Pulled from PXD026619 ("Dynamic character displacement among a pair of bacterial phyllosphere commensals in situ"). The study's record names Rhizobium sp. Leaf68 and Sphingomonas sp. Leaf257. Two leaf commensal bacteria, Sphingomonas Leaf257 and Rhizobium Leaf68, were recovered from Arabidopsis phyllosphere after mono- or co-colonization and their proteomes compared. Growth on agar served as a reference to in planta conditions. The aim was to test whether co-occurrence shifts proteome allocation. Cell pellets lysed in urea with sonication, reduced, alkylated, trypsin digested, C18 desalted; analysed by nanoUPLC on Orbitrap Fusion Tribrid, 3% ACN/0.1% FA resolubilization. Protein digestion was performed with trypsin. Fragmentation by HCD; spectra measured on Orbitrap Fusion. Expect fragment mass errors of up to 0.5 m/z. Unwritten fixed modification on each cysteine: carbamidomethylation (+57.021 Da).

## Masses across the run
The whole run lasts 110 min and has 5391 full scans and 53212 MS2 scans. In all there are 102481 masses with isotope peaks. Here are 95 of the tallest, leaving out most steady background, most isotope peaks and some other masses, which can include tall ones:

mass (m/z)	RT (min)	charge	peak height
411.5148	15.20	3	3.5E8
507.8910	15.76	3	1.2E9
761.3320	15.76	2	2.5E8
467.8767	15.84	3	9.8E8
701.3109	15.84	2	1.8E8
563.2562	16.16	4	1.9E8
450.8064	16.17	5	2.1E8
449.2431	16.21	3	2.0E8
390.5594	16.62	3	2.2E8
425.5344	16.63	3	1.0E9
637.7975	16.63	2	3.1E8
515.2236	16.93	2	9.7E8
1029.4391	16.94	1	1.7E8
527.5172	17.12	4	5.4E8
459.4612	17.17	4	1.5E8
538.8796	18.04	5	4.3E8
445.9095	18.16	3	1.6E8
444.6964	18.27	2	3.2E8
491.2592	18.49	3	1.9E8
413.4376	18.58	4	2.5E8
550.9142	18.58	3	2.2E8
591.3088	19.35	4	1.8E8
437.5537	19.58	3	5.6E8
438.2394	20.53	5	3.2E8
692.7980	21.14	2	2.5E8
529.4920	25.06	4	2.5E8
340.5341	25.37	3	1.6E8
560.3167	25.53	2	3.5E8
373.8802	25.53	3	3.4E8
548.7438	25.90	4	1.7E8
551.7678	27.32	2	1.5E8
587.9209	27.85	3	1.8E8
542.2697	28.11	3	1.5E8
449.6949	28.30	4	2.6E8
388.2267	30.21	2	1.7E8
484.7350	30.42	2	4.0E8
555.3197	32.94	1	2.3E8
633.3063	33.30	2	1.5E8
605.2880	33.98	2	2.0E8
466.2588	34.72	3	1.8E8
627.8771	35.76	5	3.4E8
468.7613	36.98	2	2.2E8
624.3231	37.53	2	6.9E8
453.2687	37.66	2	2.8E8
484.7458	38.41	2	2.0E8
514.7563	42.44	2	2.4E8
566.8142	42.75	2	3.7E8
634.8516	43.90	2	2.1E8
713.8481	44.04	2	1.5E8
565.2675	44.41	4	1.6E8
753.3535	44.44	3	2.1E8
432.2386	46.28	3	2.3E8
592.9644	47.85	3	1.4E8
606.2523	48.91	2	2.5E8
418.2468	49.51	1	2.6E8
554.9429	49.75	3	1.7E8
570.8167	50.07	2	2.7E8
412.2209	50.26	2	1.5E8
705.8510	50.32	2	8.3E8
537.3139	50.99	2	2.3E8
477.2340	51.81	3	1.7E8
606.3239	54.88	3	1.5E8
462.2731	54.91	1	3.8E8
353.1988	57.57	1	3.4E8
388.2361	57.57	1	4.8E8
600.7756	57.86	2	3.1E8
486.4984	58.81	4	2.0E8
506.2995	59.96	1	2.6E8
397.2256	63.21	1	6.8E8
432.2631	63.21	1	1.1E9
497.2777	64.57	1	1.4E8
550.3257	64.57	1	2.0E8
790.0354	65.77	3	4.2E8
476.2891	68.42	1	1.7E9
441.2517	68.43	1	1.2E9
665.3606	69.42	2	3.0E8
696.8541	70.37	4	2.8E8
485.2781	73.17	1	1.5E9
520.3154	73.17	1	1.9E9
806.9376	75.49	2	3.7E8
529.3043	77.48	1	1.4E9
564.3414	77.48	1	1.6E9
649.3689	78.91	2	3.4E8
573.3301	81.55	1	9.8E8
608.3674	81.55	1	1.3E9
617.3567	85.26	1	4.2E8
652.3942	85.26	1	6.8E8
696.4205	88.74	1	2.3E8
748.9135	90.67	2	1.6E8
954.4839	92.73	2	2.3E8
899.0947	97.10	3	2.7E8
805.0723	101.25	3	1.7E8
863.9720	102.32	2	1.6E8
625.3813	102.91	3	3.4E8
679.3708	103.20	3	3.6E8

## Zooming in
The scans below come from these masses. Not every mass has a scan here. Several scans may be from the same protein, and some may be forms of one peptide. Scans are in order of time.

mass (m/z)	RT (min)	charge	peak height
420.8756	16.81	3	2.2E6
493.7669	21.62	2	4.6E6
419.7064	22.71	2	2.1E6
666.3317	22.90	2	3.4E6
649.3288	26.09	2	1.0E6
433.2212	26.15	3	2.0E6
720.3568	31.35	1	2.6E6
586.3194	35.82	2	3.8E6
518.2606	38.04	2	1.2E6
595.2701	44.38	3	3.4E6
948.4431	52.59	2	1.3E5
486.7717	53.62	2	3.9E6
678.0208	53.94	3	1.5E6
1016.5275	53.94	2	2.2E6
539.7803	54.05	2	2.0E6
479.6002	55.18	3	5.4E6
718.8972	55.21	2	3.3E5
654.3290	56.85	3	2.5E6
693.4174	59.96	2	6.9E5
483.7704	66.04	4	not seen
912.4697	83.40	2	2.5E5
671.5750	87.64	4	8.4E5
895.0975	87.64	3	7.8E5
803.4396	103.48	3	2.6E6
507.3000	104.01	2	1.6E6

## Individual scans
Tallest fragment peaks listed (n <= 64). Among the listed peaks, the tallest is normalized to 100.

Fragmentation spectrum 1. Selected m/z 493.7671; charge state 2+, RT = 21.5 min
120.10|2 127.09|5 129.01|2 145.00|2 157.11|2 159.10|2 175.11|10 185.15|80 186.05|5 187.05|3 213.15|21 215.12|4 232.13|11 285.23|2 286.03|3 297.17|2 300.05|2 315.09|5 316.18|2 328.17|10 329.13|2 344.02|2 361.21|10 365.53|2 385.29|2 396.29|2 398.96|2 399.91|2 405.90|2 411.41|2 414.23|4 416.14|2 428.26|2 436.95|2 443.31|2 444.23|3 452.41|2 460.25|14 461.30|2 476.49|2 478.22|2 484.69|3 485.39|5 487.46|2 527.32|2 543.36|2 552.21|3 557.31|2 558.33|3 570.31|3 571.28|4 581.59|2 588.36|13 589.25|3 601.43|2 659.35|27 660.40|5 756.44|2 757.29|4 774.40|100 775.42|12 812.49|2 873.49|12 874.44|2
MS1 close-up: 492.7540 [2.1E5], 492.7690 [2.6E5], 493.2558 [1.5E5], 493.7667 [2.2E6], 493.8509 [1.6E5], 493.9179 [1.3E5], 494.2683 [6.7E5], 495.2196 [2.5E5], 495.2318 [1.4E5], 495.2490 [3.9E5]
First choice: IVDAQVEGR
How sure: 0.99
Protein: Tim44/TimA family putative adaptor protein (N4G62_06935, A0ABU5LPB5, Sphingomonas sanguinis)
Peak identities:
m/z 774.40: y7
m/z 185.15: a2
m/z 659.35: y6
m/z 213.15: b2
m/z 460.25: y4
m/z 588.36: y5
m/z 775.42: y7+i
m/z 873.49: y8
m/z 232.13: y2
m/z 175.11: y1
m/z 328.17: b3
m/z 361.21: y3
m/z 660.40: y6+i
m/z 757.29: y7-17
m/z 571.28: y5-17
m/z 215.12: y2-17
m/z 570.31: y5-18
m/z 589.25: y5+i
m/z 874.44: y8+i
m/z 157.11: y1-18
m/z 812.49: b8
m/z 756.44: y7-18
m/z 527.32: b5
m/z 461.30: y4+i

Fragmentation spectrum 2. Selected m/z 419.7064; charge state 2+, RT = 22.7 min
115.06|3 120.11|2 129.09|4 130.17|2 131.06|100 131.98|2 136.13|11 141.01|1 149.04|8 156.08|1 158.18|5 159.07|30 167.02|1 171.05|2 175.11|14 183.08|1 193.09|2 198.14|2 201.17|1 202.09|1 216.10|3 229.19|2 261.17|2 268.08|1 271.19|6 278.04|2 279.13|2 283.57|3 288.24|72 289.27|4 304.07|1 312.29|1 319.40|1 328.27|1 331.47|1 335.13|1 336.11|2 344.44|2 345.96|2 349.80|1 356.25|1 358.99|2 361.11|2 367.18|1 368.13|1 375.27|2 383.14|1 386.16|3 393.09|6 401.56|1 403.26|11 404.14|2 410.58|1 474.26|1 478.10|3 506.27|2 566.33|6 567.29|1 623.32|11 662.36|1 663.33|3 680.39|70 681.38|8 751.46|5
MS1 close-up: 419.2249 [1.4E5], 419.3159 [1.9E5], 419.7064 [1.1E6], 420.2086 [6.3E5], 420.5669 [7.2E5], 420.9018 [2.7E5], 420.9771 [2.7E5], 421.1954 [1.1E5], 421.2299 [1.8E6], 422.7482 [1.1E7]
First choice: SAGGYDLR
How sure: 0.99
Protein: LPS export ABC transporter periplasmic protein LptC (lptC, A0ABU5LUP8, Sphingomonas sanguinis)
Peak identities:
m/z 131.06: a2
m/z 288.24: y2
m/z 680.39: y6
m/z 159.07: b2
m/z 175.11: y1
m/z 403.26: y3
m/z 136.13: imm Y
m/z 623.32: y5
m/z 681.38: y6+i
m/z 271.19: y2-17
m/z 566.33: y4
m/z 751.46: y7
m/z 158.18: y1-17
m/z 386.16: y3-17
m/z 663.33: y6-17
m/z 216.10: b3
m/z 404.14: y3+i
m/z 567.29: y4+i

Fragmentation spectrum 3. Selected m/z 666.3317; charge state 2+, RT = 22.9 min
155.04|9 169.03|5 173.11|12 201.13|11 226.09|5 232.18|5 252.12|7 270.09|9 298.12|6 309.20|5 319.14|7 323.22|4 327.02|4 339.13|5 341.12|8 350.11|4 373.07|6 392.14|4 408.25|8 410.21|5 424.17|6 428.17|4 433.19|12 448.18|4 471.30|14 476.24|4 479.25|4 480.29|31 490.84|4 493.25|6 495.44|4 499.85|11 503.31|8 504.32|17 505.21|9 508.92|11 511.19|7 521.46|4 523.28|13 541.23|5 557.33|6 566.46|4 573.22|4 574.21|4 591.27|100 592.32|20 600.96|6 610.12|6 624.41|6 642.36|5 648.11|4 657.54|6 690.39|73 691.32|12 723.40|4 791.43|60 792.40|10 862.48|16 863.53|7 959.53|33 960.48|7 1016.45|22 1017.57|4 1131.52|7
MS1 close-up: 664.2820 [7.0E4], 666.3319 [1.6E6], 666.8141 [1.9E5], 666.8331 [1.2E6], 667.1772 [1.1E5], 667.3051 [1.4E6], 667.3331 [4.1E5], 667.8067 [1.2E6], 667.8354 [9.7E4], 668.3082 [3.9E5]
First choice: LSDGPATVSANSGR
How sure: 0.99
Protein: LPS export ABC transporter periplasmic protein LptC (lptC, A0ABU5LUP8, Sphingomonas sanguinis)
Peak identities:
m/z 591.27: y6
m/z 690.39: y7
m/z 791.43: y8
m/z 959.53: y10
m/z 480.29: y10^2
m/z 1016.45: y11
m/z 592.32: y6+i
m/z 504.32: y5
m/z 862.48: y9
m/z 471.30: y10-18^2
m/z 523.28: b6-18
m/z 173.11: a2
m/z 433.19: y4
m/z 691.32: y7+i
m/z 508.92: y11^2
m/z 499.85: y11-18^2
m/z 201.13: b2
m/z 792.40: y8+i
m/z 1131.52: y12
m/z 319.14: y3
m/z 863.53: y9+i
m/z 960.48: y10+i
m/z 298.12: b3-18
m/z 624.41: b7-18
m/z 657.54: precursor-18^2
m/z 373.07: b4
m/z 642.36: b7
m/z 232.18: y2
m/z 541.23: b6
m/z 1017.57: y11+i
m/z 573.22: y6-18
m/z 566.46: y12^2
m/z 723.40: b8-18

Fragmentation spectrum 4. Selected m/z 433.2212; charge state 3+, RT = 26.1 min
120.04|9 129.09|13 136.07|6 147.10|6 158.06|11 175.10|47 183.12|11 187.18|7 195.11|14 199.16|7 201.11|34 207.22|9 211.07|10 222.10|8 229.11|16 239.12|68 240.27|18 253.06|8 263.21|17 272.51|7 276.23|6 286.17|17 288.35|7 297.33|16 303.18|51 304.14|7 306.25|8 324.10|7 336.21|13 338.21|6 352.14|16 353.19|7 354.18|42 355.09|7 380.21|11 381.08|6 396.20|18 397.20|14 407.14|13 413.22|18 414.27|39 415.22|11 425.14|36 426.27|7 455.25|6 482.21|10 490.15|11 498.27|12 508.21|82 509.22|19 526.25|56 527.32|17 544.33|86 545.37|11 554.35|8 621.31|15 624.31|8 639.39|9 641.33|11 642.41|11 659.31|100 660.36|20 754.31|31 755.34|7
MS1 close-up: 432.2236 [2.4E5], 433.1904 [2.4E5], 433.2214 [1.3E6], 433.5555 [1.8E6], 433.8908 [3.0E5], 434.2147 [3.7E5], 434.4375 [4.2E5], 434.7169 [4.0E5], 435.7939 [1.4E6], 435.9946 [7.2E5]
First choice: THDATIDLQQR
How sure: 0.99
Protein: LPS export ABC transporter periplasmic protein LptC (lptC, A0ABU5LUP8, Sphingomonas sanguinis)
Peak identities:
m/z 659.31: y5
m/z 544.33: y4
m/z 508.21: b5-18
m/z 239.12: b2
m/z 526.25: b5
m/z 303.18: y2
m/z 175.10: y1
m/z 354.18: b3
m/z 425.14: b4
m/z 754.31: b7
m/z 660.36: y5+i
m/z 509.22: b5-18+i
m/z 413.22: y3-18
m/z 286.17: y2-17
m/z 621.31: b6-18
m/z 407.14: b4-18
m/z 336.21: b3-18
m/z 498.27: b9^2
m/z 545.37: y4+i
m/z 158.06: y1-17
m/z 641.33: y5-18
m/z 211.07: a2
m/z 639.39: b6
m/z 120.04: b2^2
m/z 355.09: b3+i
m/z 426.27: b4+i
m/z 755.34: b7+i

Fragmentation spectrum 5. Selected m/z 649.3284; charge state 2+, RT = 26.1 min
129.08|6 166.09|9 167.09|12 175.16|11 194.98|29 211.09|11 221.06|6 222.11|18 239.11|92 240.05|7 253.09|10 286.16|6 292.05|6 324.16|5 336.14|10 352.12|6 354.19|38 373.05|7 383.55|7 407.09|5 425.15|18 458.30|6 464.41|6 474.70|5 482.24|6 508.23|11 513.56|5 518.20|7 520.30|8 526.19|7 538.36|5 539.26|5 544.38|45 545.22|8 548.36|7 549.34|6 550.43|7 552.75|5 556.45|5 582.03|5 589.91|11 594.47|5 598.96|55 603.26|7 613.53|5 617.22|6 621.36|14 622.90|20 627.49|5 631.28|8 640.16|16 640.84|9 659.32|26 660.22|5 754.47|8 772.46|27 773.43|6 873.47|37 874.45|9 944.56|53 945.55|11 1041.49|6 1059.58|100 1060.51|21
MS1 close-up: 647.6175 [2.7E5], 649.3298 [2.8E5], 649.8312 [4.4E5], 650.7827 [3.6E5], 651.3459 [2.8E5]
The same neutral mass as scan 4, at another charge and at about the same time. Shared peaks include that scan's b2, b3, b4, b5, y1, y4 and y5.
First choice: THDATIDLQQR
How sure: 0.99
Protein: LPS export ABC transporter periplasmic protein LptC (lptC, A0ABU5LUP8, Sphingomonas sanguinis)
Peak identities:
m/z 1059.58: y9
m/z 239.11: b2
m/z 598.96: y10^2
m/z 944.56: y8
m/z 544.38: y4
m/z 354.19: b3
m/z 873.47: y7
m/z 772.46: y6
m/z 659.32: y5
m/z 1060.51: y9+i
m/z 222.11: b2-17
m/z 425.15: b4
m/z 640.16: precursor-18^2
m/z 621.36: b6-18
m/z 211.09: a2
m/z 945.55: y8+i
m/z 508.23: b5-18
m/z 175.16: y1
m/z 589.91: y10-18^2
m/z 336.14: b3-18
m/z 874.45: y7+i
m/z 545.22: y4+i
m/z 526.19: b5
m/z 1041.49: y9-18
m/z 221.06: b2-18
m/z 773.43: y6+i
m/z 286.16: y2-17
m/z 660.22: y5+i

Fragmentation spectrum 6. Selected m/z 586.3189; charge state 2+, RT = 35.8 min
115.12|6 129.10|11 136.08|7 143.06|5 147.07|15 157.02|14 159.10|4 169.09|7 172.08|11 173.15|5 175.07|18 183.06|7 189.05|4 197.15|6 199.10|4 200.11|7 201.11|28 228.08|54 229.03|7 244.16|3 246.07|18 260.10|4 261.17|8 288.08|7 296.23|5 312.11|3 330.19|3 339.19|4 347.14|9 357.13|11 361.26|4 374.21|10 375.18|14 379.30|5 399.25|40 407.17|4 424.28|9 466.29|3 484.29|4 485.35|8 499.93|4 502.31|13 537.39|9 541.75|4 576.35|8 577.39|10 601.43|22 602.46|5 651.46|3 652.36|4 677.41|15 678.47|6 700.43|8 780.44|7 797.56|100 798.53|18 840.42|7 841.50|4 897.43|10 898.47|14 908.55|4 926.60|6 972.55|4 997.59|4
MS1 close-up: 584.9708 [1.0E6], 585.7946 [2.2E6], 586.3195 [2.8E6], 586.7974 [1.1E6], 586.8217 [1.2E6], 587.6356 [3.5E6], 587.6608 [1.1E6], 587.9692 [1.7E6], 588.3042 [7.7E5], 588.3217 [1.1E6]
First choice: SSAEPVVQLNK
How sure: 0.99
Protein: LPS export ABC transporter periplasmic protein LptC (lptC, A0ABU5LUP8, Sphingomonas sanguinis)
Peak identities:
m/z 797.56: y7
m/z 228.08: b3-18
m/z 399.25: y7^2
m/z 601.43: y5
m/z 798.53: y7+i
m/z 175.07: b2
m/z 246.07: b3
m/z 147.07: a2 or y1
m/z 157.02: b2-18
m/z 375.18: b4
m/z 502.31: y4
m/z 129.10: y1-18
m/z 357.13: b4-18
m/z 374.21: y3
m/z 577.39: precursor-18^2
m/z 347.14: a4
m/z 700.43: y6
m/z 261.17: y2
m/z 485.35: y4-17
m/z 926.60: y8
m/z 602.46: y5+i
m/z 908.55: y8-18
m/z 484.29: y4-18
m/z 652.36: b7-18
m/z 244.16: y2-17

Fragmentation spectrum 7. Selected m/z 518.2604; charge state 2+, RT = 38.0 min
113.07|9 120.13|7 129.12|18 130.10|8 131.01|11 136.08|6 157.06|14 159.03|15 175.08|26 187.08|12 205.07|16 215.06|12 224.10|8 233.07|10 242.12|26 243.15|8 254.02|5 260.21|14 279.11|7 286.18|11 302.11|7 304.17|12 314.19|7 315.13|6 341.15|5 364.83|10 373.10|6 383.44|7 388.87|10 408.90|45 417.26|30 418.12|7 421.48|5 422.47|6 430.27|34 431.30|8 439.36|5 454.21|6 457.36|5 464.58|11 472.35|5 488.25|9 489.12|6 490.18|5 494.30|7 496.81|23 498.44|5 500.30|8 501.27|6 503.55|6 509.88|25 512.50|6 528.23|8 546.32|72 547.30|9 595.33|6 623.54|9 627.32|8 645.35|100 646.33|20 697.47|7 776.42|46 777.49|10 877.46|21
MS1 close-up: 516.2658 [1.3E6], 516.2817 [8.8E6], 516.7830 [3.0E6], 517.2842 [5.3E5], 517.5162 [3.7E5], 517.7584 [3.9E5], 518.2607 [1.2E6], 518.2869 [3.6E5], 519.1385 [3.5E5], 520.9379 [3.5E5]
First choice: ASTMVELER
How sure: 0.99
Protein: Propionyl-CoA carboxylase beta chain (HKX05_09355, A0A7Y7UPG6, Sphingomonas sanguinis)
Peak identities:
m/z 645.35: y5
m/z 546.32: y4
m/z 776.42: y6
m/z 430.27: y7-18^2
m/z 417.26: y3
m/z 242.12: b3-18
m/z 175.08: y1
m/z 877.46: y7
m/z 646.33: y5+i
m/z 159.03: b2
m/z 157.06: y1-18
m/z 260.21: b3
m/z 304.17: y2
m/z 286.18: y2-18
m/z 131.01: a2
m/z 777.49: y6+i
m/z 388.87: y6^2
m/z 547.30: y4+i
m/z 627.32: y5-18
m/z 418.12: y3+i
m/z 373.10: b4-18
m/z 472.35: b5-18
m/z 439.36: y7^2

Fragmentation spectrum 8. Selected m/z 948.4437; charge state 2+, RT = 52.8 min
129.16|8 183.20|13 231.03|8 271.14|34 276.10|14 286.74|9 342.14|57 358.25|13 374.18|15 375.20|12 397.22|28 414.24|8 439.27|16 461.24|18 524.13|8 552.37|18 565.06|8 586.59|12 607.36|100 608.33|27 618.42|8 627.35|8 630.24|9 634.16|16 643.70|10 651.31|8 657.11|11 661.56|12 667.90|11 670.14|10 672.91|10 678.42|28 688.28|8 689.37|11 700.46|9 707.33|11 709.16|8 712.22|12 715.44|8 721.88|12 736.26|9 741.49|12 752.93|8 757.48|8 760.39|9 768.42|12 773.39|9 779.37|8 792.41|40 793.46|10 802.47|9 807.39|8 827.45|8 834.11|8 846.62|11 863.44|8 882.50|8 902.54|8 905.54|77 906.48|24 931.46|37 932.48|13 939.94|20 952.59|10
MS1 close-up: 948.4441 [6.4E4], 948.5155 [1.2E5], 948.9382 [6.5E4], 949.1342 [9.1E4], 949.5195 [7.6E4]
First choice: no confident match

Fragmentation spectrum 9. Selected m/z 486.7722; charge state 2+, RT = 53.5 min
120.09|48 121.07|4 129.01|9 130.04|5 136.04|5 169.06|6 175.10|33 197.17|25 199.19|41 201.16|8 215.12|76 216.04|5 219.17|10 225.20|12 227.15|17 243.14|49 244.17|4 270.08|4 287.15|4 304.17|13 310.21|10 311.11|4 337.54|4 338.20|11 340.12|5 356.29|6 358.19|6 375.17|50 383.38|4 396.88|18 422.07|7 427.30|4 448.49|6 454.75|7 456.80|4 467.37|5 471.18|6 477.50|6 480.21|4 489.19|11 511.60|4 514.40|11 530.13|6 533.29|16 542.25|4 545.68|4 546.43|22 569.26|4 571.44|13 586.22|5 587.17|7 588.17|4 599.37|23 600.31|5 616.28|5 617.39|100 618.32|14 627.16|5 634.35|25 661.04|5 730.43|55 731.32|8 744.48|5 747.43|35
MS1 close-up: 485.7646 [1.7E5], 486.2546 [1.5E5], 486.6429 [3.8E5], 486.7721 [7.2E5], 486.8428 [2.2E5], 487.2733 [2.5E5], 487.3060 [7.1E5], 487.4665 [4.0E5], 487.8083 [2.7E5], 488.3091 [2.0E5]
First choice: ELIELAER
How sure: 0.99
Protein: CinA family protein (HKX05_06210, A0A147J3C8, Sphingomonas sanguinis)
Peak identities:
m/z 617.39: y5
m/z 215.12: a2
m/z 730.43: y6
m/z 375.17: y3
m/z 243.14: b2
m/z 175.10: y1
m/z 599.37: y5-18
m/z 618.32: y5+i
m/z 304.17: y2
m/z 225.20: b2-18
m/z 338.20: b3-18
m/z 731.32: y6+i
m/z 358.19: y3-17
m/z 356.29: b3
m/z 287.15: y2-17

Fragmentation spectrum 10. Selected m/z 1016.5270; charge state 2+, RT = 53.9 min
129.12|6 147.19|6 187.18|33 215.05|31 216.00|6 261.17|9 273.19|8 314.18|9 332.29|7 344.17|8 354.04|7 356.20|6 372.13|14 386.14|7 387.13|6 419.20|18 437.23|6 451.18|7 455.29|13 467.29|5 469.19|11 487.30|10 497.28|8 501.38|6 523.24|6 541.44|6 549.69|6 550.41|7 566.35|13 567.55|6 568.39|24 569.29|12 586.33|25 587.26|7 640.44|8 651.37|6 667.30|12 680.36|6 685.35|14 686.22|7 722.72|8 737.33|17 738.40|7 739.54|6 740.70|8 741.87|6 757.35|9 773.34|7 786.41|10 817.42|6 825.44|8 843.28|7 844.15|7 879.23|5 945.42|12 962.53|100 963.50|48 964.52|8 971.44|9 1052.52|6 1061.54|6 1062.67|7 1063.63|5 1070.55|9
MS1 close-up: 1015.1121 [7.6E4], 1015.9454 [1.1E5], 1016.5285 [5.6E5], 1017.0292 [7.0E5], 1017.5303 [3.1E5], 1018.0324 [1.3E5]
First choice: TLVSGGAVTGQVPQGNFSANK
How sure: 0.99
Protein: LPS export ABC transporter periplasmic protein LptC (lptC, A0ABU5LUP8, Sphingomonas sanguinis)
Peak identities:
m/z 962.53: y9
m/z 963.50: y9+i
m/z 187.18: a2
m/z 215.05: b2
m/z 586.33: b7
m/z 568.39: b7-18
m/z 419.20: y4
m/z 737.33: y7
m/z 685.35: b8
m/z 566.35: y5
m/z 945.42: y9-17
m/z 667.30: b8-18
m/z 786.41: b9
m/z 487.30: a6
m/z 261.17: y2
m/z 314.18: b3
m/z 971.44: b11
m/z 1070.55: b12
m/z 497.28: b6-18
m/z 825.44: b10-18
m/z 587.26: b7+i
m/z 686.22: b8+i
m/z 738.40: y7+i
m/z 332.29: y3
m/z 680.36: y6
m/z 1052.52: b12-18
m/z 147.19: y1
m/z 1061.54: y10
m/z 567.55: y5+i
m/z 129.12: y1-18

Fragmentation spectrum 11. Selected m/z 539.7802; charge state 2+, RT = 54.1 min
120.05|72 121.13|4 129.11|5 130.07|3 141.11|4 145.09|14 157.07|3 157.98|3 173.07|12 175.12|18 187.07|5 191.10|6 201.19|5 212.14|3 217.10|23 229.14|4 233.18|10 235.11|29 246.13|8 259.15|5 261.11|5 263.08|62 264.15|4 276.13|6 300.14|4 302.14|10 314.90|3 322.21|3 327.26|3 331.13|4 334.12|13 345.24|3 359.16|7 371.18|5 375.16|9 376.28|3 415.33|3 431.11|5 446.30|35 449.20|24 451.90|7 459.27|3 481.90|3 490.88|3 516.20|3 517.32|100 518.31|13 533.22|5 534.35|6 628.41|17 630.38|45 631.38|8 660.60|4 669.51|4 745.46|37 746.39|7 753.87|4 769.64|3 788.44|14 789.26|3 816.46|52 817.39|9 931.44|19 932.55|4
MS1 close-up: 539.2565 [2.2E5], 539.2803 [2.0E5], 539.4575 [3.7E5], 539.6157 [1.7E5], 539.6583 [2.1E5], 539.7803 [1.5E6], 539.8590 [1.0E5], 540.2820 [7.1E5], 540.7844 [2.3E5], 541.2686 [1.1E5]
First choice: FDADIAAVTR
How sure: 0.99
Protein: Tim44/TimA family putative adaptor protein (N4G62_06935, A0ABU5LPB5, Sphingomonas sanguinis)
Peak identities:
m/z 517.32: y5
m/z 263.08: b2
m/z 816.46: y8
m/z 630.38: y6
m/z 745.46: y7
m/z 446.30: y4
m/z 235.11: a2
m/z 449.20: b4
m/z 931.44: y9
m/z 175.12: y1
m/z 518.31: y5+i
m/z 334.12: b3
m/z 817.39: y8+i
m/z 375.16: y3
m/z 631.38: y6+i
m/z 746.39: y7+i
m/z 276.13: y2
m/z 431.11: b4-18
m/z 932.55: y9+i
m/z 157.07: y1-18

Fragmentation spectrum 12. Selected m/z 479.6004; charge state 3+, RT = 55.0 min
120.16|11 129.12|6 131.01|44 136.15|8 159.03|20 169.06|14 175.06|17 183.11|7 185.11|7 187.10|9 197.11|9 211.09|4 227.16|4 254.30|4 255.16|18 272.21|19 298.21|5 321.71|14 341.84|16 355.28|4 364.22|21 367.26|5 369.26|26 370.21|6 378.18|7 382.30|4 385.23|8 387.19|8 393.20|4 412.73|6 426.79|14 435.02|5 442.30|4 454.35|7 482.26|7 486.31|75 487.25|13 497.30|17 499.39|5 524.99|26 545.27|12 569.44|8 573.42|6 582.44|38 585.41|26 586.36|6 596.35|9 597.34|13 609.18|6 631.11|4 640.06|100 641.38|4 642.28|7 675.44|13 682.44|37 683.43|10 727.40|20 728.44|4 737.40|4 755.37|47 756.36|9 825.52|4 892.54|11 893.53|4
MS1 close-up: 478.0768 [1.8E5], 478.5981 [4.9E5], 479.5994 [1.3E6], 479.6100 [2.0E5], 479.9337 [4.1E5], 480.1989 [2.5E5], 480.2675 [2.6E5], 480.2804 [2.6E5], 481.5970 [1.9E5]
First choice: SADDRPLPVTLPR
How sure: 0.99
Protein: Tim44/TimA family putative adaptor protein (N4G62_06935, A0ABU5LPB5, Sphingomonas sanguinis)
Peak identities:
m/z 640.06: y11^2
m/z 486.31: y4
m/z 755.37: b7
m/z 131.01: a2
m/z 582.44: y10^2
m/z 682.44: y6
m/z 585.41: y5
m/z 524.99: y9^2
m/z 369.26: b7-18^2
m/z 159.03: b2
m/z 272.21: y2
m/z 255.16: y2-17
m/z 175.06: y1
m/z 341.84: y6^2
m/z 426.79: b8^2
m/z 321.71: b6^2
m/z 675.44: y12^2
m/z 487.25: y4+i
m/z 545.27: b5
m/z 892.54: y8
m/z 683.43: y6+i
m/z 756.36: b7+i
m/z 385.23: y3
m/z 378.18: b7^2
m/z 642.28: b6
m/z 586.36: y5+i
m/z 367.26: y3-18
m/z 737.40: b7-18
m/z 893.53: y8+i

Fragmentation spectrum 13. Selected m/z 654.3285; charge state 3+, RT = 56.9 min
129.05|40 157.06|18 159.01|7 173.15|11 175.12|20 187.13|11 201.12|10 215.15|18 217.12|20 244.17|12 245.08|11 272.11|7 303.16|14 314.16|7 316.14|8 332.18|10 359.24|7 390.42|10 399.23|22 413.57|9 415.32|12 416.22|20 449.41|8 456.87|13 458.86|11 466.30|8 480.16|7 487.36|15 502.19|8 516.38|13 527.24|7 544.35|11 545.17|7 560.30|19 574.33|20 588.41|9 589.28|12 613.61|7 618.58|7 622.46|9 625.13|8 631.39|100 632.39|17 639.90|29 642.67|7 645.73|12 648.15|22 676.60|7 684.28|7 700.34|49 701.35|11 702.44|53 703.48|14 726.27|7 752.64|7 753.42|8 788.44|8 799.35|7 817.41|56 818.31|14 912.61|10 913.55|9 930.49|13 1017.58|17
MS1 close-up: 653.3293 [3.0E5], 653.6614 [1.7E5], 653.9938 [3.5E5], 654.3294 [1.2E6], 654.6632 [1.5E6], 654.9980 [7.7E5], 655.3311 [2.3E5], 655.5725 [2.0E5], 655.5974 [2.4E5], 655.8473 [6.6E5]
First choice: GVDDKGQPFSLDAGSAIQR
How sure: 0.99
Protein: LPS export ABC transporter periplasmic protein LptC (lptC, A0ABU5LUP8, Sphingomonas sanguinis)
Peak identities:
m/z 631.39: y6
m/z 817.41: y8
m/z 702.44: y7
m/z 700.34: b7
m/z 129.05: a2
m/z 399.23: y3-17 or b8^2
m/z 175.12: y1
m/z 574.33: y5
m/z 416.22: y3
m/z 157.06: b2
m/z 1017.58: y10
m/z 632.39: y6+i
m/z 487.36: y4
m/z 703.48: y7+i
m/z 303.16: y2
m/z 818.31: y8+i
m/z 930.49: y9
m/z 456.87: y9-18^2
m/z 516.38: b10^2
m/z 244.17: a3 or y4^2
m/z 701.35: b7+i
m/z 316.14: y6^2
m/z 799.35: y8-18
m/z 272.11: b3
m/z 359.24: a4
m/z 684.28: y7-18

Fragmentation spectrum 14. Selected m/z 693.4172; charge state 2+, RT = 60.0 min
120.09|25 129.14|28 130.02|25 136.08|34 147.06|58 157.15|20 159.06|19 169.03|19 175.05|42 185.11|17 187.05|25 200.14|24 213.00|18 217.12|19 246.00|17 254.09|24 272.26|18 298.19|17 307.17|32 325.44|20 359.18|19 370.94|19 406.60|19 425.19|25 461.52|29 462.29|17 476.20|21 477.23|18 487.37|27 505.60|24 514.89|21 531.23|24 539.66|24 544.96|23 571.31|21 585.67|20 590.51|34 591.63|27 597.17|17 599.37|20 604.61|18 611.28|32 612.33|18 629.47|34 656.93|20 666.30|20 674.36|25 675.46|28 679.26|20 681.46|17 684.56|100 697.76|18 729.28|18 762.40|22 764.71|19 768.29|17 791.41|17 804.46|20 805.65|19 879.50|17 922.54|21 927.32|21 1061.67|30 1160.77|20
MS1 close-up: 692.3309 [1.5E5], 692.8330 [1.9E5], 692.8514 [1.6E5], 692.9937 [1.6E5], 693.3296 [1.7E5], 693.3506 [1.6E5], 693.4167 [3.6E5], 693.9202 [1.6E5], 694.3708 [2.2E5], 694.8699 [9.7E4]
First choice: KPVGTVVFAQALR
How sure: 0.90
Protein: CinA family protein (HKX05_06210, A0A147J3C8, Sphingomonas sanguinis)
Peak identities:
m/z 684.56: precursor-18^2
m/z 175.05: y1
m/z 629.47: y12^2
m/z 307.17: b3-18
m/z 1061.67: y10
m/z 487.37: y4
m/z 120.09: imm F
m/z 325.44: b3
m/z 157.15: y1-18
m/z 1160.77: y11
m/z 804.46: y7
m/z 359.18: y3
m/z 681.46: b7

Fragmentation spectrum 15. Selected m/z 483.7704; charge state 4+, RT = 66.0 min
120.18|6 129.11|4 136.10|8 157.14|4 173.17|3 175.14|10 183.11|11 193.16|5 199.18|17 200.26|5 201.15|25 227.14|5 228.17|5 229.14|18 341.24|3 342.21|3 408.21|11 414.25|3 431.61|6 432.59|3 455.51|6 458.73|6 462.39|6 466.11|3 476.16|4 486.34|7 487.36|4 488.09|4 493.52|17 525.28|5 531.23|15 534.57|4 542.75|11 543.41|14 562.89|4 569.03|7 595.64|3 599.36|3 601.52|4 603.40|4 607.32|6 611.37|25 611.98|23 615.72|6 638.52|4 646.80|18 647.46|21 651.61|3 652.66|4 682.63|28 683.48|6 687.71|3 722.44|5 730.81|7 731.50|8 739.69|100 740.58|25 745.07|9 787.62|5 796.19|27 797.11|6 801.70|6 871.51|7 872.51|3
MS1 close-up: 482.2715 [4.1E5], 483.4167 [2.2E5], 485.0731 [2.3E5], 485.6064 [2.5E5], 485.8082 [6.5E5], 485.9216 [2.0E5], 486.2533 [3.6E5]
First choice: LDLINAAHGRPAGNMLLR
How sure: 0.99
Protein: EAL domain-containing protein (HKX05_02630, A0A7Y7UPA5, Sphingomonas sanguinis)
Peak identities:
m/z 739.69: y14^2
m/z 682.63: y13^2
m/z 796.19: y15^2
m/z 201.15: a2 or y3^2
m/z 611.37: y11^2
m/z 229.14: b2
m/z 646.80: y12^2
m/z 493.52: y14^3
m/z 531.23: b10^2 or y15^3
m/z 542.75: y10^2
m/z 408.21: y11^3
m/z 175.14: y1
m/z 871.51: y8
m/z 157.14: y1-18
m/z 872.51: y8+i

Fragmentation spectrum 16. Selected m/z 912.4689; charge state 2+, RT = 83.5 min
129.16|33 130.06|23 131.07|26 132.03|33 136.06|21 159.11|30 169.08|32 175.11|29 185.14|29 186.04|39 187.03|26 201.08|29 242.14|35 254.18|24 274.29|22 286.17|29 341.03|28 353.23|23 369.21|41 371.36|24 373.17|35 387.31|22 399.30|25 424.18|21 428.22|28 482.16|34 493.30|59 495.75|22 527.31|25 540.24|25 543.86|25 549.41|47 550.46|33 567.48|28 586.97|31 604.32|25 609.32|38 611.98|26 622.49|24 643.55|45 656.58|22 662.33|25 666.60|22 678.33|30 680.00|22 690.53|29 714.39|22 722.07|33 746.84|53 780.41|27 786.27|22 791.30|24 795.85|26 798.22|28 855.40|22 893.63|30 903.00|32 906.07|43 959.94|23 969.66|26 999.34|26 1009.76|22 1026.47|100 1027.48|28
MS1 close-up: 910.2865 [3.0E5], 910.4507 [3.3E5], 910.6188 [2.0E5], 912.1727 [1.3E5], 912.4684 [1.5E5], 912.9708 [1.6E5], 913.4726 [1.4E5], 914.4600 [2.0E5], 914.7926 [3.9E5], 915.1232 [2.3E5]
First choice: IQEGVASLGGYAEVFQR
How sure: 0.99
Protein: Propionyl-CoA carboxylase beta chain (HKX05_09355, A0A7Y7UPG6, Sphingomonas sanguinis)
Peak identities:
m/z 1026.47: y9
m/z 549.41: y4
m/z 242.14: b2
m/z 903.00: precursor-18^2
m/z 678.33: y5
m/z 286.17: y2-17
m/z 175.11: y1
m/z 1027.48: y9+i
m/z 428.22: b4
m/z 780.41: b8-18
m/z 527.31: b5
m/z 353.23: b3-18
m/z 855.40: b9
m/z 136.06: imm Y

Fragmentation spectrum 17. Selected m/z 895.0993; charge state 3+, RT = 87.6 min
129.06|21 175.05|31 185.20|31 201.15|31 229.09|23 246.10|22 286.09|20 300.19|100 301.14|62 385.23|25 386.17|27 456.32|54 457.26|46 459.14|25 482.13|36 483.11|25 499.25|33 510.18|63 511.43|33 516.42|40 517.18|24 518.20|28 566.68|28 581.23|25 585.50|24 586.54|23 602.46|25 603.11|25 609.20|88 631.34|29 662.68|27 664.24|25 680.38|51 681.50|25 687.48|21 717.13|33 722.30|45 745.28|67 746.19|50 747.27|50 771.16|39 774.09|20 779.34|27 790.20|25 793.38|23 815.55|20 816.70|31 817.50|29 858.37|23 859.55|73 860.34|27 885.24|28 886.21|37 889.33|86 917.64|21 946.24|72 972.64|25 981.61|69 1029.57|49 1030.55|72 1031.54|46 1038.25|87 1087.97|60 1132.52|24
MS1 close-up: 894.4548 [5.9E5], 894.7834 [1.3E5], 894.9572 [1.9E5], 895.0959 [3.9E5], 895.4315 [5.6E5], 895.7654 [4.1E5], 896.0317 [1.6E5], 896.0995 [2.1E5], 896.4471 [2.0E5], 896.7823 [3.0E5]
First choice: DAEGHVIAGSLSDAVETHDVWTFAR
How sure: 0.99
Protein: Tim44/TimA family putative adaptor protein (N4G62_06935, A0ABU5LPB5, Sphingomonas sanguinis)
Peak identities:
m/z 609.20: b6
m/z 1038.25: y19^2
m/z 889.33: precursor-18^3
m/z 946.24: y17^2
m/z 981.61: y18^2
m/z 510.18: b5
m/z 1087.97: y20^2
m/z 680.38: y5
m/z 1031.54: y8
m/z 722.30: b7
m/z 516.42: y13^3 or y8^2
m/z 771.16: y21^3
m/z 175.05: y1
m/z 631.34: y10^2 or y17^3
m/z 566.68: y9^2
m/z 779.34: y6
m/z 662.68: b14^2 or b20-18^3
m/z 972.64: y18-18^2
m/z 581.23: a6
m/z 790.20: y22^3
m/z 681.50: y5+i
m/z 1132.52: y9
m/z 793.38: b8
m/z 229.09: y2-17
m/z 246.10: y2
m/z 917.64: y16^2
m/z 774.09: y13^2

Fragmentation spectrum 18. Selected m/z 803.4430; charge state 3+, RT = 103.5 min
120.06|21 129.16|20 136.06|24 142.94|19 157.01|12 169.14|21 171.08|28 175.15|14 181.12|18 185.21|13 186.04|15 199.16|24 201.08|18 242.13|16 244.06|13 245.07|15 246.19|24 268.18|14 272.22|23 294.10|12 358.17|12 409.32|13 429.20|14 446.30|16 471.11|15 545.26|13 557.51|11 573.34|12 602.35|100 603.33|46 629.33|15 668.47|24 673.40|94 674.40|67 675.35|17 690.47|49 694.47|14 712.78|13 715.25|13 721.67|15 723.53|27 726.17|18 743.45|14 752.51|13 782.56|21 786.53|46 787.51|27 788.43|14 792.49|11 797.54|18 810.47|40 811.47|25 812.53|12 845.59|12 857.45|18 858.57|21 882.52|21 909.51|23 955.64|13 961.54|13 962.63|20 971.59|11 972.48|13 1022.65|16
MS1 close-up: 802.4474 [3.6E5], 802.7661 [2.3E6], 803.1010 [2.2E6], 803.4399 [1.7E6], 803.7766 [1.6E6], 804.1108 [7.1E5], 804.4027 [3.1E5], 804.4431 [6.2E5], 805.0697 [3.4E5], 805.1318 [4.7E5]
First choice: no reliable match

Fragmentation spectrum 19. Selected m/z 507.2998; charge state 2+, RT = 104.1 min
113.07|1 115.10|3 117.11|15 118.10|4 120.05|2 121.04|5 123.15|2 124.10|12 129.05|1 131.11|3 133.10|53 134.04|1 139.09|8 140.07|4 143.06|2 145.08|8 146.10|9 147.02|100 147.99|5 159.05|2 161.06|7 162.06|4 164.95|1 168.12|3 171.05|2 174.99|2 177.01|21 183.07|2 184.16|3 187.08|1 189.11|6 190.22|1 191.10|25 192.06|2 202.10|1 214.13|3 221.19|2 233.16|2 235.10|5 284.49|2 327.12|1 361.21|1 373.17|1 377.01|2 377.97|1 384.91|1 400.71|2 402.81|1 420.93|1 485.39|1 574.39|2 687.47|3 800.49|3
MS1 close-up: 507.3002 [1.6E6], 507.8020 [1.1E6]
First choice: no peptide assigned

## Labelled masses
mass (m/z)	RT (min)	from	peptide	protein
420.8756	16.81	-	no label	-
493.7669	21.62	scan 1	IVDAQVEGR	Tim44/TimA family putative adaptor protein (A0ABU5LPB5)
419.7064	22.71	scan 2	SAGGYDLR	lptC
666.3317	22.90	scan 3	LSDGPATVSANSGR	lptC
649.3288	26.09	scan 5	THDATIDLQQR	lptC
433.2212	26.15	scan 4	THDATIDLQQR	lptC
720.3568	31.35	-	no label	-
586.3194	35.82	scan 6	SSAEPVVQLNK	lptC
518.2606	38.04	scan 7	ASTMVELER	Propionyl-CoA carboxylase beta chain (A0A7Y7UPG6)
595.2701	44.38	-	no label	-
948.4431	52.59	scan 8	no label	-
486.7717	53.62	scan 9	ELIELAER	CinA family protein (A0A147J3C8)
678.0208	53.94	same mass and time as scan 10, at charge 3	TLVSGGAVTGQVPQGNFSANK	lptC
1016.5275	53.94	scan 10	TLVSGGAVTGQVPQGNFSANK	lptC
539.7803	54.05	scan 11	FDADIAAVTR	Tim44/TimA family putative adaptor protein (A0ABU5LPB5)
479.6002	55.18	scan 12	SADDRPLPVTLPR	Tim44/TimA family putative adaptor protein (A0ABU5LPB5)
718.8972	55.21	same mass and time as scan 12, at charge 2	SADDRPLPVTLPR	Tim44/TimA family putative adaptor protein (A0ABU5LPB5)
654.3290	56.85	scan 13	GVDDKGQPFSLDAGSAIQR	lptC
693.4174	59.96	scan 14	KPVGTVVFAQALR	CinA family protein (A0A147J3C8)
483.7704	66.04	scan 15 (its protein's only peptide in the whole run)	LDLINAAHGRPAGNMLLR	EAL domain-containing protein (A0A7Y7UPA5) (rests on one peptide)
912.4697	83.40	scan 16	IQEGVASLGGYAEVFQR	Propionyl-CoA carboxylase beta chain (A0A7Y7UPG6)
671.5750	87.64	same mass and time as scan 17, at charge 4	DAEGHVIAGSLSDAVETHDVWTFAR	Tim44/TimA family putative adaptor protein (A0ABU5LPB5)
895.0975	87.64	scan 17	DAEGHVIAGSLSDAVETHDVWTFAR	Tim44/TimA family putative adaptor protein (A0ABU5LPB5)
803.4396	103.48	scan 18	no label	-
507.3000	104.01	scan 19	no label	-

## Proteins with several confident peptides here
- Scans 1, 11, 12 and 17: 4 peptides of Tim44/TimA family putative adaptor protein (N4G62_06935, A0ABU5LPB5, Sphingomonas sanguinis). These scans cover residues 37-49, 149-157 and 165-199 of its 216 residues.
- Scans 2, 3, 4, 5, 6, 10 and 13: 6 peptides of LPS export ABC transporter periplasmic protein LptC (lptC, A0ABU5LUP8, Sphingomonas sanguinis). These scans cover residues 80-109, 116-129 and 147-186 of its 208 residues.
- Scans 7 and 16: 2 peptides of Propionyl-CoA carboxylase beta chain (HKX05_09355, A0A7Y7UPG6, Sphingomonas sanguinis). These scans cover residues 2-10 and 133-149 of its 508 residues.
- Scans 9 and 14: 2 peptides of CinA family protein (HKX05_06210, A0A147J3C8, Sphingomonas sanguinis). These scans cover residues 8-15 and 118-130 of its 166 residues.